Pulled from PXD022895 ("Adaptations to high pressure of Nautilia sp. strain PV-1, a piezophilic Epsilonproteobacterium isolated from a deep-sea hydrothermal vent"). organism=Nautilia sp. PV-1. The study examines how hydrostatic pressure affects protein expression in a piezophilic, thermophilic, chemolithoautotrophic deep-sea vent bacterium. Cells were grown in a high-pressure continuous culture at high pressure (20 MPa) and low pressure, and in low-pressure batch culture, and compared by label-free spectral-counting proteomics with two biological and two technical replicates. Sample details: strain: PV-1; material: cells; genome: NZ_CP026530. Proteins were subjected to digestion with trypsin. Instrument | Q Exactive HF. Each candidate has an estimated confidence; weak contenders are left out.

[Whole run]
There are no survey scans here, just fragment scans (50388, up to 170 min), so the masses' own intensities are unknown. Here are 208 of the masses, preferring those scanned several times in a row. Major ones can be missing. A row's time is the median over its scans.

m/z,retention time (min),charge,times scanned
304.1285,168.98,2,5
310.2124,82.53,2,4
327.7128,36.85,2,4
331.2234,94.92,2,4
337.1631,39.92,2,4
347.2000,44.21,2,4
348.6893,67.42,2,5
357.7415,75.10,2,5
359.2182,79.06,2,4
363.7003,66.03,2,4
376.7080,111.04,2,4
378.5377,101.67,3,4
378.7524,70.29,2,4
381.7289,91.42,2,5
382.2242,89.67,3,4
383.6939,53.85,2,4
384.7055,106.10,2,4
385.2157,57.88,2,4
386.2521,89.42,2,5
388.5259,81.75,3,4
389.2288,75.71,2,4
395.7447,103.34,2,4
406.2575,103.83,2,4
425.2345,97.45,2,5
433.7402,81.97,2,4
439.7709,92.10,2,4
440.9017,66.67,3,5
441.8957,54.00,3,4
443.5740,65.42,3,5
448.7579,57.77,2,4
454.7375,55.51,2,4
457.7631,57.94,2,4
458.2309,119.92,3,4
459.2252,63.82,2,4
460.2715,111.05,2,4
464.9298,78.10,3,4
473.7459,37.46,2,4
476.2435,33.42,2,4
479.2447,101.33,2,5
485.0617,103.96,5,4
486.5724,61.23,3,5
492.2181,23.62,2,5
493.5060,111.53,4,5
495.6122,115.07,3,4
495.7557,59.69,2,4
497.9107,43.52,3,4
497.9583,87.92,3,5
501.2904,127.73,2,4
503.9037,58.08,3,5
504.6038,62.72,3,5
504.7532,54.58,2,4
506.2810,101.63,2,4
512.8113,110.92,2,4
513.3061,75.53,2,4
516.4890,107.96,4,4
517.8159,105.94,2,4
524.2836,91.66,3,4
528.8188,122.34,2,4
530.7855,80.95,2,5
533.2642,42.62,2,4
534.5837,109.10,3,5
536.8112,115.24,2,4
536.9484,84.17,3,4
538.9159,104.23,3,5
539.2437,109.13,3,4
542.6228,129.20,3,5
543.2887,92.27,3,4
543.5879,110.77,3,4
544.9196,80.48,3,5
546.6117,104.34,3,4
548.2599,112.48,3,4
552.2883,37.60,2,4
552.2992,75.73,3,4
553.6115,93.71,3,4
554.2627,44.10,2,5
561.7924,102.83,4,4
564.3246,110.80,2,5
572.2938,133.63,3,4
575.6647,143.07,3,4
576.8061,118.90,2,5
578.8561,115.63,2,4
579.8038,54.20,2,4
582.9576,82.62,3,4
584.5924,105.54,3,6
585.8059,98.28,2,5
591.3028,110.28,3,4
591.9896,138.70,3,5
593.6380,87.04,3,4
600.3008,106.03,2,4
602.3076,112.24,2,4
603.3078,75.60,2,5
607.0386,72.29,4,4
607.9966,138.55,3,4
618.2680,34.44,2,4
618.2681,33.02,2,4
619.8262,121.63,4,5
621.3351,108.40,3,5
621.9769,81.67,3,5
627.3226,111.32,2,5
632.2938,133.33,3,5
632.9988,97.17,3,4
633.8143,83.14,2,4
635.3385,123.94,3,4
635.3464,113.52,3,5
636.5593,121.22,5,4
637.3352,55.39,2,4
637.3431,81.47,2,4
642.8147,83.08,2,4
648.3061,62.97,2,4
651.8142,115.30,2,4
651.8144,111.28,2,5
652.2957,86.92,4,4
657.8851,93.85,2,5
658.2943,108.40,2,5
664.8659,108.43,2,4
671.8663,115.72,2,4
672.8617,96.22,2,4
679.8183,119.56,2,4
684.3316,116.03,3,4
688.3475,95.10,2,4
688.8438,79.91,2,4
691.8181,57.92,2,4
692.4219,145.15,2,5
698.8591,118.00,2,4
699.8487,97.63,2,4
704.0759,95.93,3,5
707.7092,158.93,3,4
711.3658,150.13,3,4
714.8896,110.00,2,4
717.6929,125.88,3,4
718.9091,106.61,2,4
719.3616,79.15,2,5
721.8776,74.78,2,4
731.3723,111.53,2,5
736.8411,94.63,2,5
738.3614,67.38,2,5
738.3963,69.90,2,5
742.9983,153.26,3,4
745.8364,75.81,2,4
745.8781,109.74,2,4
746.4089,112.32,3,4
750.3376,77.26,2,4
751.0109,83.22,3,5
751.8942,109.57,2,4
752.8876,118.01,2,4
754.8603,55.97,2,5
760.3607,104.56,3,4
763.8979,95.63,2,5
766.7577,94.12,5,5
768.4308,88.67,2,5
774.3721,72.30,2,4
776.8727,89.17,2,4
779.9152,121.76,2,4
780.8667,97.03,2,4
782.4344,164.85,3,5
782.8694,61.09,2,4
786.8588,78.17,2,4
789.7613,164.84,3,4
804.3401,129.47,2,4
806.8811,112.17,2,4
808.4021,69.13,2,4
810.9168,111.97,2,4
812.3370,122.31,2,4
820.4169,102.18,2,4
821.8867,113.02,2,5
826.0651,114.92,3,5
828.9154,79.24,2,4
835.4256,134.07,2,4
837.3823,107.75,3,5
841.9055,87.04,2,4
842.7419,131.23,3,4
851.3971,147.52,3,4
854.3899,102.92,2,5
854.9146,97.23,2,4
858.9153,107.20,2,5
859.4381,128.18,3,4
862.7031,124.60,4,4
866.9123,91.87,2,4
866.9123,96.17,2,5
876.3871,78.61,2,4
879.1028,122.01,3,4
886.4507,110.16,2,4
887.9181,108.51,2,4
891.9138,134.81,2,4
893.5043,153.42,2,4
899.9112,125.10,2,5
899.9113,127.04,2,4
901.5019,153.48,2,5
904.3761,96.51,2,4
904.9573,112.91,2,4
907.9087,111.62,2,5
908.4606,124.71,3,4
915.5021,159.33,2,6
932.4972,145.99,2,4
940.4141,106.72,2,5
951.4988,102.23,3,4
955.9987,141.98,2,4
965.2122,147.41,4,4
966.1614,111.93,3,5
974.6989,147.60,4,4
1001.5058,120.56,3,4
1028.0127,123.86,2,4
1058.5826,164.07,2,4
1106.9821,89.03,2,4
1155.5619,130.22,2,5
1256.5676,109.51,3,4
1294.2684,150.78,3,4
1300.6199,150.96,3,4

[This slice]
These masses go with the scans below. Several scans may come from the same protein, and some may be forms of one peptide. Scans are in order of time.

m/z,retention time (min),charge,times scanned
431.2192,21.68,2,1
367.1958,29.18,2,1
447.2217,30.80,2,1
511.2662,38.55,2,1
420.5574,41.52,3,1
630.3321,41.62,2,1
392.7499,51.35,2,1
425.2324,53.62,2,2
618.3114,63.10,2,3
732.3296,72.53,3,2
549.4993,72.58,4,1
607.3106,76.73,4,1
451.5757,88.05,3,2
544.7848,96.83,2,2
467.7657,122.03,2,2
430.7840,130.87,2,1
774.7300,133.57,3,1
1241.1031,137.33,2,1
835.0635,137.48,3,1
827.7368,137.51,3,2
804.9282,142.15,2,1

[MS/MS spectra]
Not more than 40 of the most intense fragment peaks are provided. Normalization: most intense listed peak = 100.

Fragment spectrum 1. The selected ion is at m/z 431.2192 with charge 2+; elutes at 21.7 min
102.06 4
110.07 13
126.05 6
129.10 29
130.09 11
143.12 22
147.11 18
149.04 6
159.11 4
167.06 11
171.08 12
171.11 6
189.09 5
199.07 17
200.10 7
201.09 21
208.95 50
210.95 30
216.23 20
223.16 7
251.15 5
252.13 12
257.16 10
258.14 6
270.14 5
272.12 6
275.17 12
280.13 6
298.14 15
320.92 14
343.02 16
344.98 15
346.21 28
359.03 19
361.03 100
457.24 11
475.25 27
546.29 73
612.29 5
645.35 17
Sequence: ESVAEAQK (confident, 99%)
Fragment assignments: y5 = 546.29, y1-H2O = 129.10, y3 = 346.21, y4 = 475.25, y1 = 147.11, y6 = 645.35, b2-H2O = 199.07, b3-H2O = 298.14, y2 = 275.17, y4-H2O = 457.24, y1-NH3 = 130.09, y2-H2O = 257.16, y2-NH3 = 258.14, int(AEA) = 272.12, a2 = 189.09, a1 = 102.06

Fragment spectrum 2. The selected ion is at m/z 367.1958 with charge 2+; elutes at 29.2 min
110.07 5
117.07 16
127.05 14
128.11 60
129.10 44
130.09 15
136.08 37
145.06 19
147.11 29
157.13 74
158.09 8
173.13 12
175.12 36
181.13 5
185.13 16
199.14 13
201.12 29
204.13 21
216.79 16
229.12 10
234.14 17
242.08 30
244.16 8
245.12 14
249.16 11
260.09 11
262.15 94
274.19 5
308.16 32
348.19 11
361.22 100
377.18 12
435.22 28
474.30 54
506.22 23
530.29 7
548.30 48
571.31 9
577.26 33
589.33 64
Sequence: GSDIVSR (confident, 99%)
Fragment assignments: y3 = 361.22, y2 = 262.15, y5 = 589.33, y4 = 474.30, y1 = 175.12, b3-H2O = 242.08, int(DI-CO) = 201.12, b2 = 145.06, a2 = 117.07, b2-H2O = 127.05, y2-NH3 = 245.12, b3 = 260.09, int(DI) = 229.12, y5-H2O = 571.31, y1-NH3 = 158.09

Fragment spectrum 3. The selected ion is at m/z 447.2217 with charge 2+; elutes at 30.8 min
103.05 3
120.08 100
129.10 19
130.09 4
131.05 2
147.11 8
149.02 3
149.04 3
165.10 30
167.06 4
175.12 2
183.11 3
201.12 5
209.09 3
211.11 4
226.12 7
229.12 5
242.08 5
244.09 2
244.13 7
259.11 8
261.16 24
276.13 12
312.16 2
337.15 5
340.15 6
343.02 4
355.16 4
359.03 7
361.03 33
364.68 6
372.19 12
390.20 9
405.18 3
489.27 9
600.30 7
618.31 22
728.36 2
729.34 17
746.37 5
Sequence: FQEVENK (confident, 98%)
Fragment assignments: imm. F = 120.08, y2 = 261.16, y5 = 618.31, y1-H2O = 129.10, y6-NH3 = 729.34, b2 = 276.13, y3-H2O = 372.19, y4 = 489.27, y3 = 390.20, b2-NH3 = 259.11, y1 = 147.11, y5-H2O = 600.30, y2-NH3 = 244.13, y6-H2O(2+) = 364.68, int(EV) = 229.12, y6 = 746.37, int(EV-CO) = 201.12, y1-NH3 = 130.09, int(EV-H2O) = 211.11, b3 = 405.18, y6-H2O = 728.36, int(EN) = 244.09

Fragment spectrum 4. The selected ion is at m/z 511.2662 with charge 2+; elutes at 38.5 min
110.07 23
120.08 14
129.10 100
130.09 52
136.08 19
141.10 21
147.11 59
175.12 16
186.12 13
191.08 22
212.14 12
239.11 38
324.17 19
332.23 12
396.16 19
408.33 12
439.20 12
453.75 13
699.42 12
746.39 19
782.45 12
Sequence: not identified

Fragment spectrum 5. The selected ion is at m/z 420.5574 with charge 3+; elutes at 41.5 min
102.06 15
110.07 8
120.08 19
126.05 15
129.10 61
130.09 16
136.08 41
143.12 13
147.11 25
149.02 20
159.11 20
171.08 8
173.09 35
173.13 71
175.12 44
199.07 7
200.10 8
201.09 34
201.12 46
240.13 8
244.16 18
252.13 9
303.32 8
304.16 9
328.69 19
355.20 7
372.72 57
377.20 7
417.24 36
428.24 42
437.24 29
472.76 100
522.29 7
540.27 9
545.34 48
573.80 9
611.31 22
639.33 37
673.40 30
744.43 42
Against scan 1, this peptide measures about 398.23 Da heavier. Shifted by that mass: scan 1's y1 to 545.34 (y4 here), y2 to 673.40 (y5 here), y3 to 744.43 (y6 here).
Sequence: ESVAEAQKLER (confident, 99%)
Fragment assignments: y8(2+) = 472.76, y6(2+) = 372.72, y4 = 545.34, y1 = 175.12, y7-H2O(2+) = 428.24, y6 = 744.43, y3 = 417.24, int(AE-CO) = 173.09, int(AE) = 201.09, y5 = 673.40, y7(2+) = 437.24, y5-NH3(2+) = 328.69, a1 = 102.06, y2 = 304.16, int(AQ) = 200.10, b2-H2O = 199.07, y9(2+) = 522.29

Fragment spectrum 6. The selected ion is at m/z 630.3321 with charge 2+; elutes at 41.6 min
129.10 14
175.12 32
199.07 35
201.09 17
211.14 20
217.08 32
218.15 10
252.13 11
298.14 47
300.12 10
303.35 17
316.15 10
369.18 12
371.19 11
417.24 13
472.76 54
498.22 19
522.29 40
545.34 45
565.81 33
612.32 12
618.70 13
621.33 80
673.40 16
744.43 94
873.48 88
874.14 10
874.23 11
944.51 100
The same neutral mass as scan 5, at another charge and at about the same time. Recurring here: that scan's y1, y3, y4, y5, y6, y8(2+) and y9(2+).
Sequence: ESVAEAQKLER (confident, 99%)
Fragment assignments: y8 = 944.51, y6 = 744.43, y7 = 873.48, p-H2O(2+) = 621.33, y8(2+) = 472.76, b3-H2O = 298.14, y4 = 545.34, y9(2+) = 522.29, b2-H2O = 199.07, y10(2+) = 565.81, y1 = 175.12, b2 = 217.08, b5-H2O = 498.22, int(AE) = 201.09, y5 = 673.40, y3 = 417.24, b4-H2O = 369.18, int(VAEA) = 371.19, b3 = 316.15

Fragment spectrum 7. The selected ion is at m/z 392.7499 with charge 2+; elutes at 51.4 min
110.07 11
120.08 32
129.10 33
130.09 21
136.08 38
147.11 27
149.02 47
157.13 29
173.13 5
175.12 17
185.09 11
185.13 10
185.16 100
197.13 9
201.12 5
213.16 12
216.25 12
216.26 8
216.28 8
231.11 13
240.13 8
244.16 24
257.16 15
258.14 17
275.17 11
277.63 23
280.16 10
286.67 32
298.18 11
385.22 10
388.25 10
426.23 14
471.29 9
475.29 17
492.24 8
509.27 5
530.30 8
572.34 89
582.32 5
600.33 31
Sequence: VIPSIQK (probable, 85%); alternatively something else (unlikely, 15%)
Fragment assignments: a2 = 185.16, y5 = 572.34, y1-H2O = 129.10, y5(2+) = 286.67, y1 = 147.11, y1-NH3 = 130.09, y2-NH3 = 258.14, y4 = 475.29, y2-H2O = 257.16, int(PSIQ) = 426.23, b2 = 213.16, y2 = 275.17, int(PS) = 185.09, int(IPS) = 298.18, y3 = 388.25, int(IPS-H2O) = 280.16, int(SI-CO) = 173.13, int(SI) = 201.12

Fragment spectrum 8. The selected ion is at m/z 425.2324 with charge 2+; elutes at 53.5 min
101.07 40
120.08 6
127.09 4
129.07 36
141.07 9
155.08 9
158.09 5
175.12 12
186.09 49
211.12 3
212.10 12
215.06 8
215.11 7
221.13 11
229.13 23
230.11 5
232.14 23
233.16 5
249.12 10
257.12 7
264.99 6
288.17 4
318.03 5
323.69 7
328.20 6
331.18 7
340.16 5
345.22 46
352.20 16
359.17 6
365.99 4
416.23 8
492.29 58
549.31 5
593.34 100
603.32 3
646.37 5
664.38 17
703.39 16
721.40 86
Sequence: GAGATFIGR (confident, 99%)
Fragment assignments: y5 = 593.34, y7 = 721.40, y4 = 492.29, b3 = 186.09, y3 = 345.22, a2 = 101.07, b2 = 129.07, a4 = 229.13, y2 = 232.14, y6 = 664.38, y7-H2O = 703.39, y7-H2O(2+) = 352.20, y1 = 175.12, int(GAT-H2O) = 212.10, int(TF-CO) = 221.13, int(TF) = 249.12, p-H2O(2+) = 416.23, b4 = 257.12, y6-H2O(2+) = 323.69, y2-NH3 = 215.11, y3-NH3 = 328.20, imm. F = 120.08, b5-H2O = 340.16, y6-H2O = 646.37, a3 = 158.09, int(GAT) = 230.11, y5-H2O(2+) = 288.17

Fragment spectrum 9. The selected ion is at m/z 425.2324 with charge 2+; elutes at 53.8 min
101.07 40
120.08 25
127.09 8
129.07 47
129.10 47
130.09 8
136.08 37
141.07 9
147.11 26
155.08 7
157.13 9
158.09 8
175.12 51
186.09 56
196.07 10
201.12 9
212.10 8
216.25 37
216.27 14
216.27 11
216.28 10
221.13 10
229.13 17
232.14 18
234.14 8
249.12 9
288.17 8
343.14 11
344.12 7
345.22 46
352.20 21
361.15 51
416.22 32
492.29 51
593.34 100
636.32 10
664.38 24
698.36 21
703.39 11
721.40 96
Same precursor as scan 8 and at about the same time. Shared peaks include scan 8's b3, y1, y2, y3, y4, y5, y6 and y7.
Sequence: GAGATFIGR (confident, 99%)
Fragment assignments: y5 = 593.34, y7 = 721.40, b3 = 186.09, y4 = 492.29, y1 = 175.12, b2 = 129.07, y3 = 345.22, a2 = 101.07, p-H2O(2+) = 416.22, imm. F = 120.08, y6 = 664.38, y7-H2O(2+) = 352.20, y2 = 232.14, y7-H2O = 703.39, int(TF-CO) = 221.13, int(TF) = 249.12, a3 = 158.09, y5-H2O(2+) = 288.17

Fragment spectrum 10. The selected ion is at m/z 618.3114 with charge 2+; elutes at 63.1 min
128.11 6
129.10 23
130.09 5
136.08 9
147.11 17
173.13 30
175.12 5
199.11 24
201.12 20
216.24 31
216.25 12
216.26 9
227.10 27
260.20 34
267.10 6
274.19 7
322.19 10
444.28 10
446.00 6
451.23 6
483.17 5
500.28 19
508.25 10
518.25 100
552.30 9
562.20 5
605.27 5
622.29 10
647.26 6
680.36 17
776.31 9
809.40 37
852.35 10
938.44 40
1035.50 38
Sequence: LSPEEQYELK (confident, 99%)
Fragment assignments: y8(2+) = 518.25, y7 = 938.44, y8 = 1035.50, y6 = 809.40, y2 = 260.20, a2 = 173.13, int(PE) = 227.10, int(PE-CO) = 199.11, y1-H2O = 129.10, b2 = 201.12, y1 = 147.11, y5 = 680.36, int(PEEQYE) = 776.31, imm. Y = 136.08, y4 = 552.30, int(PEEQY) = 647.26, y1-NH3 = 130.09

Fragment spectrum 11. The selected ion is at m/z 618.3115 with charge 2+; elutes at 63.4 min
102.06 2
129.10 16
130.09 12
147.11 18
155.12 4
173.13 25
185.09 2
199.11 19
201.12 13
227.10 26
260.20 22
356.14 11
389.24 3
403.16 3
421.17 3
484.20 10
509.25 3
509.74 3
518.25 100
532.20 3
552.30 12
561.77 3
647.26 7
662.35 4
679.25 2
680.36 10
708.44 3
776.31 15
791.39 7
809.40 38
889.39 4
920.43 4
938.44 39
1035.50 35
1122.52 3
Same precursor as scan 10 and at about the same time. Recurring here: scan 10's y1, y2, y4, y5, y6, y7, y8 and y8(2+).
Sequence: LSPEEQYELK (confident, 99%)
Fragment assignments: y8(2+) = 518.25, y7 = 938.44, y6 = 809.40, y8 = 1035.50, int(PE) = 227.10, a2 = 173.13, y2 = 260.20, int(PE-CO) = 199.11, y1 = 147.11, y1-H2O = 129.10, int(PEEQYE) = 776.31, b2 = 201.12, y4 = 552.30, y1-NH3 = 130.09, int(PEE) = 356.14, y5 = 680.36, int(PEEQ) = 484.20, int(PEEQY) = 647.26, y6-H2O = 791.39, y7-H2O = 920.43, y5-H2O = 662.35, y8-NH3(2+) = 509.74, y9(2+) = 561.77, int(EQY-H2O) = 403.16, y3 = 389.24, y9 = 1122.52, int(EQY) = 421.17, y8-H2O(2+) = 509.25, int(SP) = 185.09, imm. E = 102.06

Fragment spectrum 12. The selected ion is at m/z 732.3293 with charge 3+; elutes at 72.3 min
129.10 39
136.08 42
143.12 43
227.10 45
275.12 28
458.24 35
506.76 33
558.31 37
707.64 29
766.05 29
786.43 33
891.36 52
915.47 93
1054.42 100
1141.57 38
Sequence: GILHHVEEPEYC[+57.0215]EEYYK (probable, 90%)
Fragment assignments: y7 = 1054.42, b8 = 915.47, y6 = 891.36, int(EP) = 227.10, a2 = 143.12, imm. Y = 136.08, y1-H2O = 129.10, b10 = 1141.57, b5 = 558.31, b8(2+) = 458.24, b7 = 786.43, b9(2+) = 506.76, int(HH) = 275.12

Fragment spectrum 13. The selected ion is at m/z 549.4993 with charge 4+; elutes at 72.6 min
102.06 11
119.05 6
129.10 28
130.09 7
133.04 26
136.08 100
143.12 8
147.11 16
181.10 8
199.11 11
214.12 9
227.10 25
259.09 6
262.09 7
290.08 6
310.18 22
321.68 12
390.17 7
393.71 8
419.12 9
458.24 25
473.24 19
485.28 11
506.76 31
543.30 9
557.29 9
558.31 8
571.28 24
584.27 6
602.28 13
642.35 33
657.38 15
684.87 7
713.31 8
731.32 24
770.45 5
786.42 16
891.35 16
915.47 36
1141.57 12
The same neutral mass as scan 12, at another charge and at about the same time. Recurring here: scan 12's b5, b7, b8, b8(2+), b9(2+), b10 and y6.
Sequence: GILHHVEEPEYC[+57.0215]EEYYK (confident, 99%)
Fragment assignments: imm. Y = 136.08, b8 = 915.47, b9(2+) = 506.76, y1-H2O = 129.10, imm. C(cam) = 133.04, int(EP) = 227.10, b8(2+) = 458.24, y5 = 731.32, b10(2+) = 571.28, y2 = 310.18, y3 = 473.24, y1 = 147.11, b7 = 786.42, y6 = 891.35, b6 = 657.38, y4 = 602.28, b10 = 1141.57, imm. E = 102.06, int(EP-CO) = 199.11, int(C[+57.0215]EE) = 419.12, b7(2+) = 393.71, b5 = 558.31, a2 = 143.12, y1-NH3 = 130.09, int(C[+57.0215]E-CO) = 262.09, int(PEY) = 390.17, y4-H2O = 584.27, int(C[+57.0215]E) = 290.08, int(EE) = 259.09

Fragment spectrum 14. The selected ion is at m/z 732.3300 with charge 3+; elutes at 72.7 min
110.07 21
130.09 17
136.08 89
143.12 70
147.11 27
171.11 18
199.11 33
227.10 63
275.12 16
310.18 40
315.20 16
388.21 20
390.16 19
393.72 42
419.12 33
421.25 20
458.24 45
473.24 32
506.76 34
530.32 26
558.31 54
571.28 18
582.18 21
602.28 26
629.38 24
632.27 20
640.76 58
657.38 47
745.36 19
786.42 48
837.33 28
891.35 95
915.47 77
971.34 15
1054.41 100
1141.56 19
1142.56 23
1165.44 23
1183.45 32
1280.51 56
The same neutral mass as scan 13, in a different charge state and at about the same time. Recurring here: that scan's b9(2+), b10, b10(2+), y1, y2, y3, y4 and y6.
Sequence: GILHHVEEPEYC[+57.0215]EEYYK (confident, 99%)
Fragment assignments: y7 = 1054.41, y6 = 891.35, imm. Y = 136.08, b8 = 915.47, a2 = 143.12, int(EP) = 227.10, y9(2+) = 640.76, y9 = 1280.51, b5 = 558.31, b7 = 786.42, b6 = 657.38, b8(2+) = 458.24, b7(2+) = 393.72, y2 = 310.18, b9(2+) = 506.76, int(C[+57.0215]EE) = 419.12, int(EP-CO) = 199.11, y3 = 473.24, y8 = 1183.45, y1 = 147.11, y4 = 602.28, a5 = 530.32, a6 = 629.38, b10 M+1 = 1142.56, y8-H2O = 1165.44, imm. H = 110.07, int(EYC[+57.0215]E) = 582.18, int(LHH) = 388.21, b4 = 421.25, int(PEY) = 390.16, b10 = 1141.56, b2 = 171.11, b10(2+) = 571.28, y1-NH3 = 130.09, int(HH) = 275.12

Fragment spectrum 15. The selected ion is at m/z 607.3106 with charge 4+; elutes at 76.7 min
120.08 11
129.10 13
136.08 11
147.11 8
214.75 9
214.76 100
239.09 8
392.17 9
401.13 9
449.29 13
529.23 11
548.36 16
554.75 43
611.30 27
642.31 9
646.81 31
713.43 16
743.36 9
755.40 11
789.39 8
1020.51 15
Sequence: HVIVVAGDGDGLAIGGNHTIHGC[+57.0215]R isolated at M+1 (probable, 90%)
Fragment assignments: y10(2+) = 554.75, y12(2+) = 646.81, y11(2+) = 611.30, b5 = 548.36, b11 = 1020.51, b4 = 449.29, y4 = 529.23, y3 = 392.17, y6 = 743.36, y5 = 642.31, y15(2+) = 789.39

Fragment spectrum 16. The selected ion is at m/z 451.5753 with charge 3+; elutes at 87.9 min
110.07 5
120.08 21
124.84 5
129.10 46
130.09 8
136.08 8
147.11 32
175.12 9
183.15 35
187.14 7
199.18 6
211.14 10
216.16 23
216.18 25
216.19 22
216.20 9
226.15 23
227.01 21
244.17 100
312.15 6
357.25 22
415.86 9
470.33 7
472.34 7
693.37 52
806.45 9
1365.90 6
Sequence: none found

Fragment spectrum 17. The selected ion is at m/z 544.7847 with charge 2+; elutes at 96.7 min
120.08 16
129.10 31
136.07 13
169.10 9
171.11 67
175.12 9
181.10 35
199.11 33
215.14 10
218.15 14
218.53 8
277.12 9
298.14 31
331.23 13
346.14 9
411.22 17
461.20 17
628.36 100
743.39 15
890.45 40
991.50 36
Sequence: PTFDPAELAK (confident, 99%)
Fragment assignments: y6 = 628.36, a2 = 171.11, y8 = 890.45, y9 = 991.50, b2-H2O = 181.10, b2 = 199.11, int(PAE) = 298.14, y1-H2O = 129.10, int(PAEL) = 411.22, b4 = 461.20, imm. F = 120.08, y7 = 743.39, y2 = 218.15, y3 = 331.23, int(PA) = 169.10

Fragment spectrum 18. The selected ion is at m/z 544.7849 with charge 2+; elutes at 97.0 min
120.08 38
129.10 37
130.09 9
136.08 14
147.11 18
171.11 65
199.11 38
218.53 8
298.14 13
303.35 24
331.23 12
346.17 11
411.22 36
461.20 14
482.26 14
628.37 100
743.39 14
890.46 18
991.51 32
Same precursor as scan 17 and at about the same time. Recurring here: that scan's b2, b4, y3, y6, y7, y8 and y9.
Sequence: PTFDPAELAK (confident, 99%)
Fragment assignments: y6 = 628.37, a2 = 171.11, imm. F = 120.08, b2 = 199.11, y1-H2O = 129.10, int(PAEL) = 411.22, y9 = 991.51, y8 = 890.46, y1 = 147.11, y7 = 743.39, int(PAELA) = 482.26, b4 = 461.20, int(PAE) = 298.14, y3 = 331.23, b3 = 346.17, y1-NH3 = 130.09

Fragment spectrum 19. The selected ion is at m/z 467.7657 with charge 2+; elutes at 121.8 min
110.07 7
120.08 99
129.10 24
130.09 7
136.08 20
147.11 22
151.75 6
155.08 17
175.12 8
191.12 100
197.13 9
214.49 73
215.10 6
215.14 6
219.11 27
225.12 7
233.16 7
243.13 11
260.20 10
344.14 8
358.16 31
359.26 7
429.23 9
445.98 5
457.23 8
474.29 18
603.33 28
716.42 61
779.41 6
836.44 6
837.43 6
Sequence: AFLEDVLK (confident, 99%)
Fragment assignments: a2 = 191.12, imm. F = 120.08, y6 = 716.42, int(LED) = 358.16, y5 = 603.33, b2 = 219.11, y1-H2O = 129.10, y1 = 147.11, y4 = 474.29, int(LE) = 243.13, y2 = 260.20, int(EDV) = 344.14, int(LEDV) = 457.23, int(LE-H2O) = 225.12, y1-NH3 = 130.09, y3 = 359.26, int(DV) = 215.10, int(LE-CO) = 215.14

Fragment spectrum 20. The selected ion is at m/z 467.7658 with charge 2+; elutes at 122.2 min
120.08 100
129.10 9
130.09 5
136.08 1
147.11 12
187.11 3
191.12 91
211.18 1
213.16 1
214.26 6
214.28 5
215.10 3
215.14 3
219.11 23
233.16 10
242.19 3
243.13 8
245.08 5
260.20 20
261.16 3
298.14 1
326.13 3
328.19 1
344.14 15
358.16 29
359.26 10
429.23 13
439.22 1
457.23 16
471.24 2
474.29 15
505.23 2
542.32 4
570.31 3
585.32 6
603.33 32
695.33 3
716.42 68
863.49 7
Same precursor as scan 19 and at about the same time. The peaks in common include that scan's b2, y1, y2, y3, y4, y5 and y6.
Sequence: AFLEDVLK (confident, 99%)
Fragment assignments: imm. F = 120.08, a2 = 191.12, y6 = 716.42, y5 = 603.33, int(LED) = 358.16, b2 = 219.11, y2 = 260.20, int(LEDV) = 457.23, y4 = 474.29, int(EDV) = 344.14, y1 = 147.11, int(FL-CO) = 233.16, y3 = 359.26, y1-H2O = 129.10, int(LE) = 243.13, y7 = 863.49, y5-H2O = 585.32, y1-NH3 = 130.09, int(ED) = 245.08, int(DV) = 215.10, int(LE-CO) = 215.14, int(FL) = 261.16, int(EDV-H2O) = 326.13, y2-H2O = 242.19, int(DV-CO) = 187.11, int(FLED) = 505.23, int(VL) = 213.16, int(DVL) = 328.19

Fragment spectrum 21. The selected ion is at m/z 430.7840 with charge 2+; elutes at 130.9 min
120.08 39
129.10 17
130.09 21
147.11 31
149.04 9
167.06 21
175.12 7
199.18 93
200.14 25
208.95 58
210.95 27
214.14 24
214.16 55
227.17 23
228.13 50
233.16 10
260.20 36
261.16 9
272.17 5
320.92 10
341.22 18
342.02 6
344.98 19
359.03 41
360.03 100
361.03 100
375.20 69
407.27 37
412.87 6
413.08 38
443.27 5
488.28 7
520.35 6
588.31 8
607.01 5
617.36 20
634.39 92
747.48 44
Sequence: LLNLFIK (confident, 99%)
Fragment assignments: a2 = 199.18, y5 = 634.39, int(NLF) = 375.20, y6 = 747.48, imm. F = 120.08, y3 = 407.27, y2 = 260.20, y1 = 147.11, b2 = 227.17, y1-NH3 = 130.09, y5-NH3 = 617.36, b3 = 341.22, y1-H2O = 129.10, int(LNLF) = 488.28, y4 = 520.35

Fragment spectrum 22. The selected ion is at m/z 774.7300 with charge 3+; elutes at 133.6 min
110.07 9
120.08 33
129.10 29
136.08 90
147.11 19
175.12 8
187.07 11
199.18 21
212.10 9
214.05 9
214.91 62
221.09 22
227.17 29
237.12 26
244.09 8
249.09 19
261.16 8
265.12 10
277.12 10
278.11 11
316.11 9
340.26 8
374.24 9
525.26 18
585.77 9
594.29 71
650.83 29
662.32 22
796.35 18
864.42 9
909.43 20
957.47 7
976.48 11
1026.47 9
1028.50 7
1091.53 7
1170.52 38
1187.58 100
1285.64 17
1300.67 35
Sequence: none found

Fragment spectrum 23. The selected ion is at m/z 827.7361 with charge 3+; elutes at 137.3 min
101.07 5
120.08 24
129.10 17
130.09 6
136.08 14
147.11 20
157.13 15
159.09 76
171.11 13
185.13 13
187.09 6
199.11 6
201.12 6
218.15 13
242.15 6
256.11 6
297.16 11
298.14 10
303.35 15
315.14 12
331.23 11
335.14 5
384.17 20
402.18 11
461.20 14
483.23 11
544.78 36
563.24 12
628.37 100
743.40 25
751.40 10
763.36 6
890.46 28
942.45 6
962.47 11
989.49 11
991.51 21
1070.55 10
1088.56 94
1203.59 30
Compared with scan 18, this peptide measures about 1392.63 Da heavier. Recurring here: scan 18's y1, y3, y6, y7, y8 and y9.
Sequence: GAWSVTTQYGNIDPTFDPAELAK (confident, 99%)
Fragment assignments: y6 = 628.37, y10 = 1088.56, imm. W = 159.09, y10(2+) = 544.78, y11 = 1203.59, y8 = 890.46, y7 = 743.40, imm. F = 120.08, y9 = 991.51, b4-H2O = 384.17, y1 = 147.11, y1-H2O = 129.10, int(LA-CO) = 157.13, int(DPTF) = 461.20, imm. Y = 136.08, int(LA) = 185.13, y2 = 218.15, int(PT-CO) = 171.11, b3 = 315.14, y3 = 331.23, b5-H2O = 483.23, b4 = 402.18, int(PAE) = 298.14, y10-H2O = 1070.55, int(PT) = 199.11, y2-NH3 = 201.12, y1-NH3 = 130.09, a2 = 101.07, int(YGN) = 335.14

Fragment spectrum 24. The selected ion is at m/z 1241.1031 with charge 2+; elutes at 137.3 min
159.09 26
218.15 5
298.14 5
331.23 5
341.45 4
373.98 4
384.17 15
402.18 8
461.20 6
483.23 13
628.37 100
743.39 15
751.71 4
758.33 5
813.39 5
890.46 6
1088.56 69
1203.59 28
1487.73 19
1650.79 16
The same neutral mass as scan 23, in a different charge state and at about the same time. The peaks in common include that scan's b4, y2, y3, y6, y7, y8, y10 and y11.
Sequence: GAWSVTTQYGNIDPTFDPAELAK (probable, 90%)
Fragment assignments: y6 = 628.37, y10 = 1088.56, y11 = 1203.59, imm. W = 159.09, y14 = 1487.73, y15 = 1650.79, b4-H2O = 384.17, y7 = 743.39, b5-H2O = 483.23, b4 = 402.18, int(DPTF) = 461.20, y8 = 890.46, y2 = 218.15, int(PAE) = 298.14, y3 = 331.23, b8-H2O = 813.39

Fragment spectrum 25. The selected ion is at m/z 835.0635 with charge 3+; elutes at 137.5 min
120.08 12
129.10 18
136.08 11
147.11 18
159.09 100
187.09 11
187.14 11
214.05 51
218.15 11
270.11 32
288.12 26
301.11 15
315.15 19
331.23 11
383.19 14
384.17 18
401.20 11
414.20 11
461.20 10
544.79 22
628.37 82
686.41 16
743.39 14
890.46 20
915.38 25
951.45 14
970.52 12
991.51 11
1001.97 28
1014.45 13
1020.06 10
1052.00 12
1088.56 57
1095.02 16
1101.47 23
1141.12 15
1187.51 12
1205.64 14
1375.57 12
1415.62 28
Against scan 24, the neutral mass is about 21.98 Da heavier. Recurring here: scan 24's y2, y3, y6, y7, y8 and y10.
Sequence: GAWSVTTQYGNIDPTFDPAELAK + a sodium ion in place of a proton (+21.982 Da) (site open) (probable, 90%)
Fragment assignments: imm. W = 159.09, y6 = 628.37, y10 = 1088.56, y18(2+) = 1001.97, b13 = 1415.62, y10(2+) = 544.79, y8 = 890.46, b3 = 315.15, y1-H2O = 129.10, b4-H2O = 384.17, y1 = 147.11, y20(2+) = 1095.02, y17(2+) = 951.45, y7 = 743.39, imm. F = 120.08, y2 = 218.15, imm. Y = 136.08, y3 = 331.23, y9 = 991.51, int(PTFD) = 461.20

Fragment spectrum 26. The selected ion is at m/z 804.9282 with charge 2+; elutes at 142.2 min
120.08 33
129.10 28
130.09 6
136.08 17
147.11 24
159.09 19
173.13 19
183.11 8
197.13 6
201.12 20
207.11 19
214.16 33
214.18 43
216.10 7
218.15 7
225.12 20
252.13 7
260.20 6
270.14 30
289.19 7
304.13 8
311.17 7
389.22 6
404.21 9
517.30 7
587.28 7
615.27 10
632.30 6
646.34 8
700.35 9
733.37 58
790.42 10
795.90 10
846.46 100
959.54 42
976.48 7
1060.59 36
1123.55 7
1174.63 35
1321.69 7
Sequence: unassigned

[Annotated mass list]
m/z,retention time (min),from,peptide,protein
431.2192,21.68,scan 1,ESVAEAQK,OorB subunit of 2-oxoglutarate:acceptor oxidoreductase (B9L5I2)
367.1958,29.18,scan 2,GSDIVSR,diguanylate cyclase (B9L7B2)
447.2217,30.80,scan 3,FQEVENK,atpF
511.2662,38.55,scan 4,not assigned,-
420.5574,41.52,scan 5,ESVAEAQKLER,OorB subunit of 2-oxoglutarate:acceptor oxidoreductase (B9L5I2)
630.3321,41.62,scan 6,ESVAEAQKLER,OorB subunit of 2-oxoglutarate:acceptor oxidoreductase (B9L5I2)
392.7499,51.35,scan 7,VIPSIQK,diguanylate cyclase (B9L7B2)
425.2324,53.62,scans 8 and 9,GAGATFIGR,OorB subunit of 2-oxoglutarate:acceptor oxidoreductase (B9L5I2)
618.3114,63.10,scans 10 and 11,LSPEEQYELK,OorB subunit of 2-oxoglutarate:acceptor oxidoreductase (B9L5I2)
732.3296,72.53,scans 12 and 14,GILHHVEEPEYC[+57.0215]EEYYK,OorB subunit of 2-oxoglutarate:acceptor oxidoreductase (B9L5I2)
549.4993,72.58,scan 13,GILHHVEEPEYC[+57.0215]EEYYK,OorB subunit of 2-oxoglutarate:acceptor oxidoreductase (B9L5I2)
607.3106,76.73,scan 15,HVIVVAGDGDGLAIGGNHTIHGC[+57.0215]R isolated at M+1,OorB subunit of 2-oxoglutarate:acceptor oxidoreductase (B9L5I2)
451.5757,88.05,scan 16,not assigned,-
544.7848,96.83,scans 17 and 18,PTFDPAELAK,OorB subunit of 2-oxoglutarate:acceptor oxidoreductase (B9L5I2)
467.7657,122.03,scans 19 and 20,AFLEDVLK,atpF
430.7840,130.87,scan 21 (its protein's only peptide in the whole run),LLNLFIK,DNA-binding response regulator (B9L855) (rests on one peptide)
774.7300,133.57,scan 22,not assigned,-
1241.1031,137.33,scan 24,GAWSVTTQYGNIDPTFDPAELAK,OorB subunit of 2-oxoglutarate:acceptor oxidoreductase (B9L5I2)
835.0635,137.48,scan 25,"GAWSVTTQYGNIDPTFDPAELAK and a sodium ion in place of a proton (+21.982 Da), position not fixed by the fragments",OorB subunit of 2-oxoglutarate:acceptor oxidoreductase (B9L5I2)
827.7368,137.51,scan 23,GAWSVTTQYGNIDPTFDPAELAK,OorB subunit of 2-oxoglutarate:acceptor oxidoreductase (B9L5I2)
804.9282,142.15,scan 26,not assigned,-

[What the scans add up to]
- Scans 1, 5, 6, 8, 9, 10, 11, 12, 13, 14, 15, 17, 18, 23, 24 and 25: 8 peptides of OorB subunit of 2-oxoglutarate:acceptor oxidoreductase (NAMH_1227, B9L5I2, Nautilia profundicola). These scans cover residues 88-111, 140-182, 235-244 and 252-268 of its 276 residues.
- Scans 2 and 7: 2 peptides of diguanylate cyclase (NAMH_0079, B9L7B2, Nautilia profundicola). These scans cover residues 285-291 and 463-469 of its 558 residues.
- Scans 3, 19 and 20: 2 peptides of ATP synthase subunit b (atpF, B9L7Y3, Nautilia profundicola). These scans cover residues 64-70 and 143-150 of its 167 residues.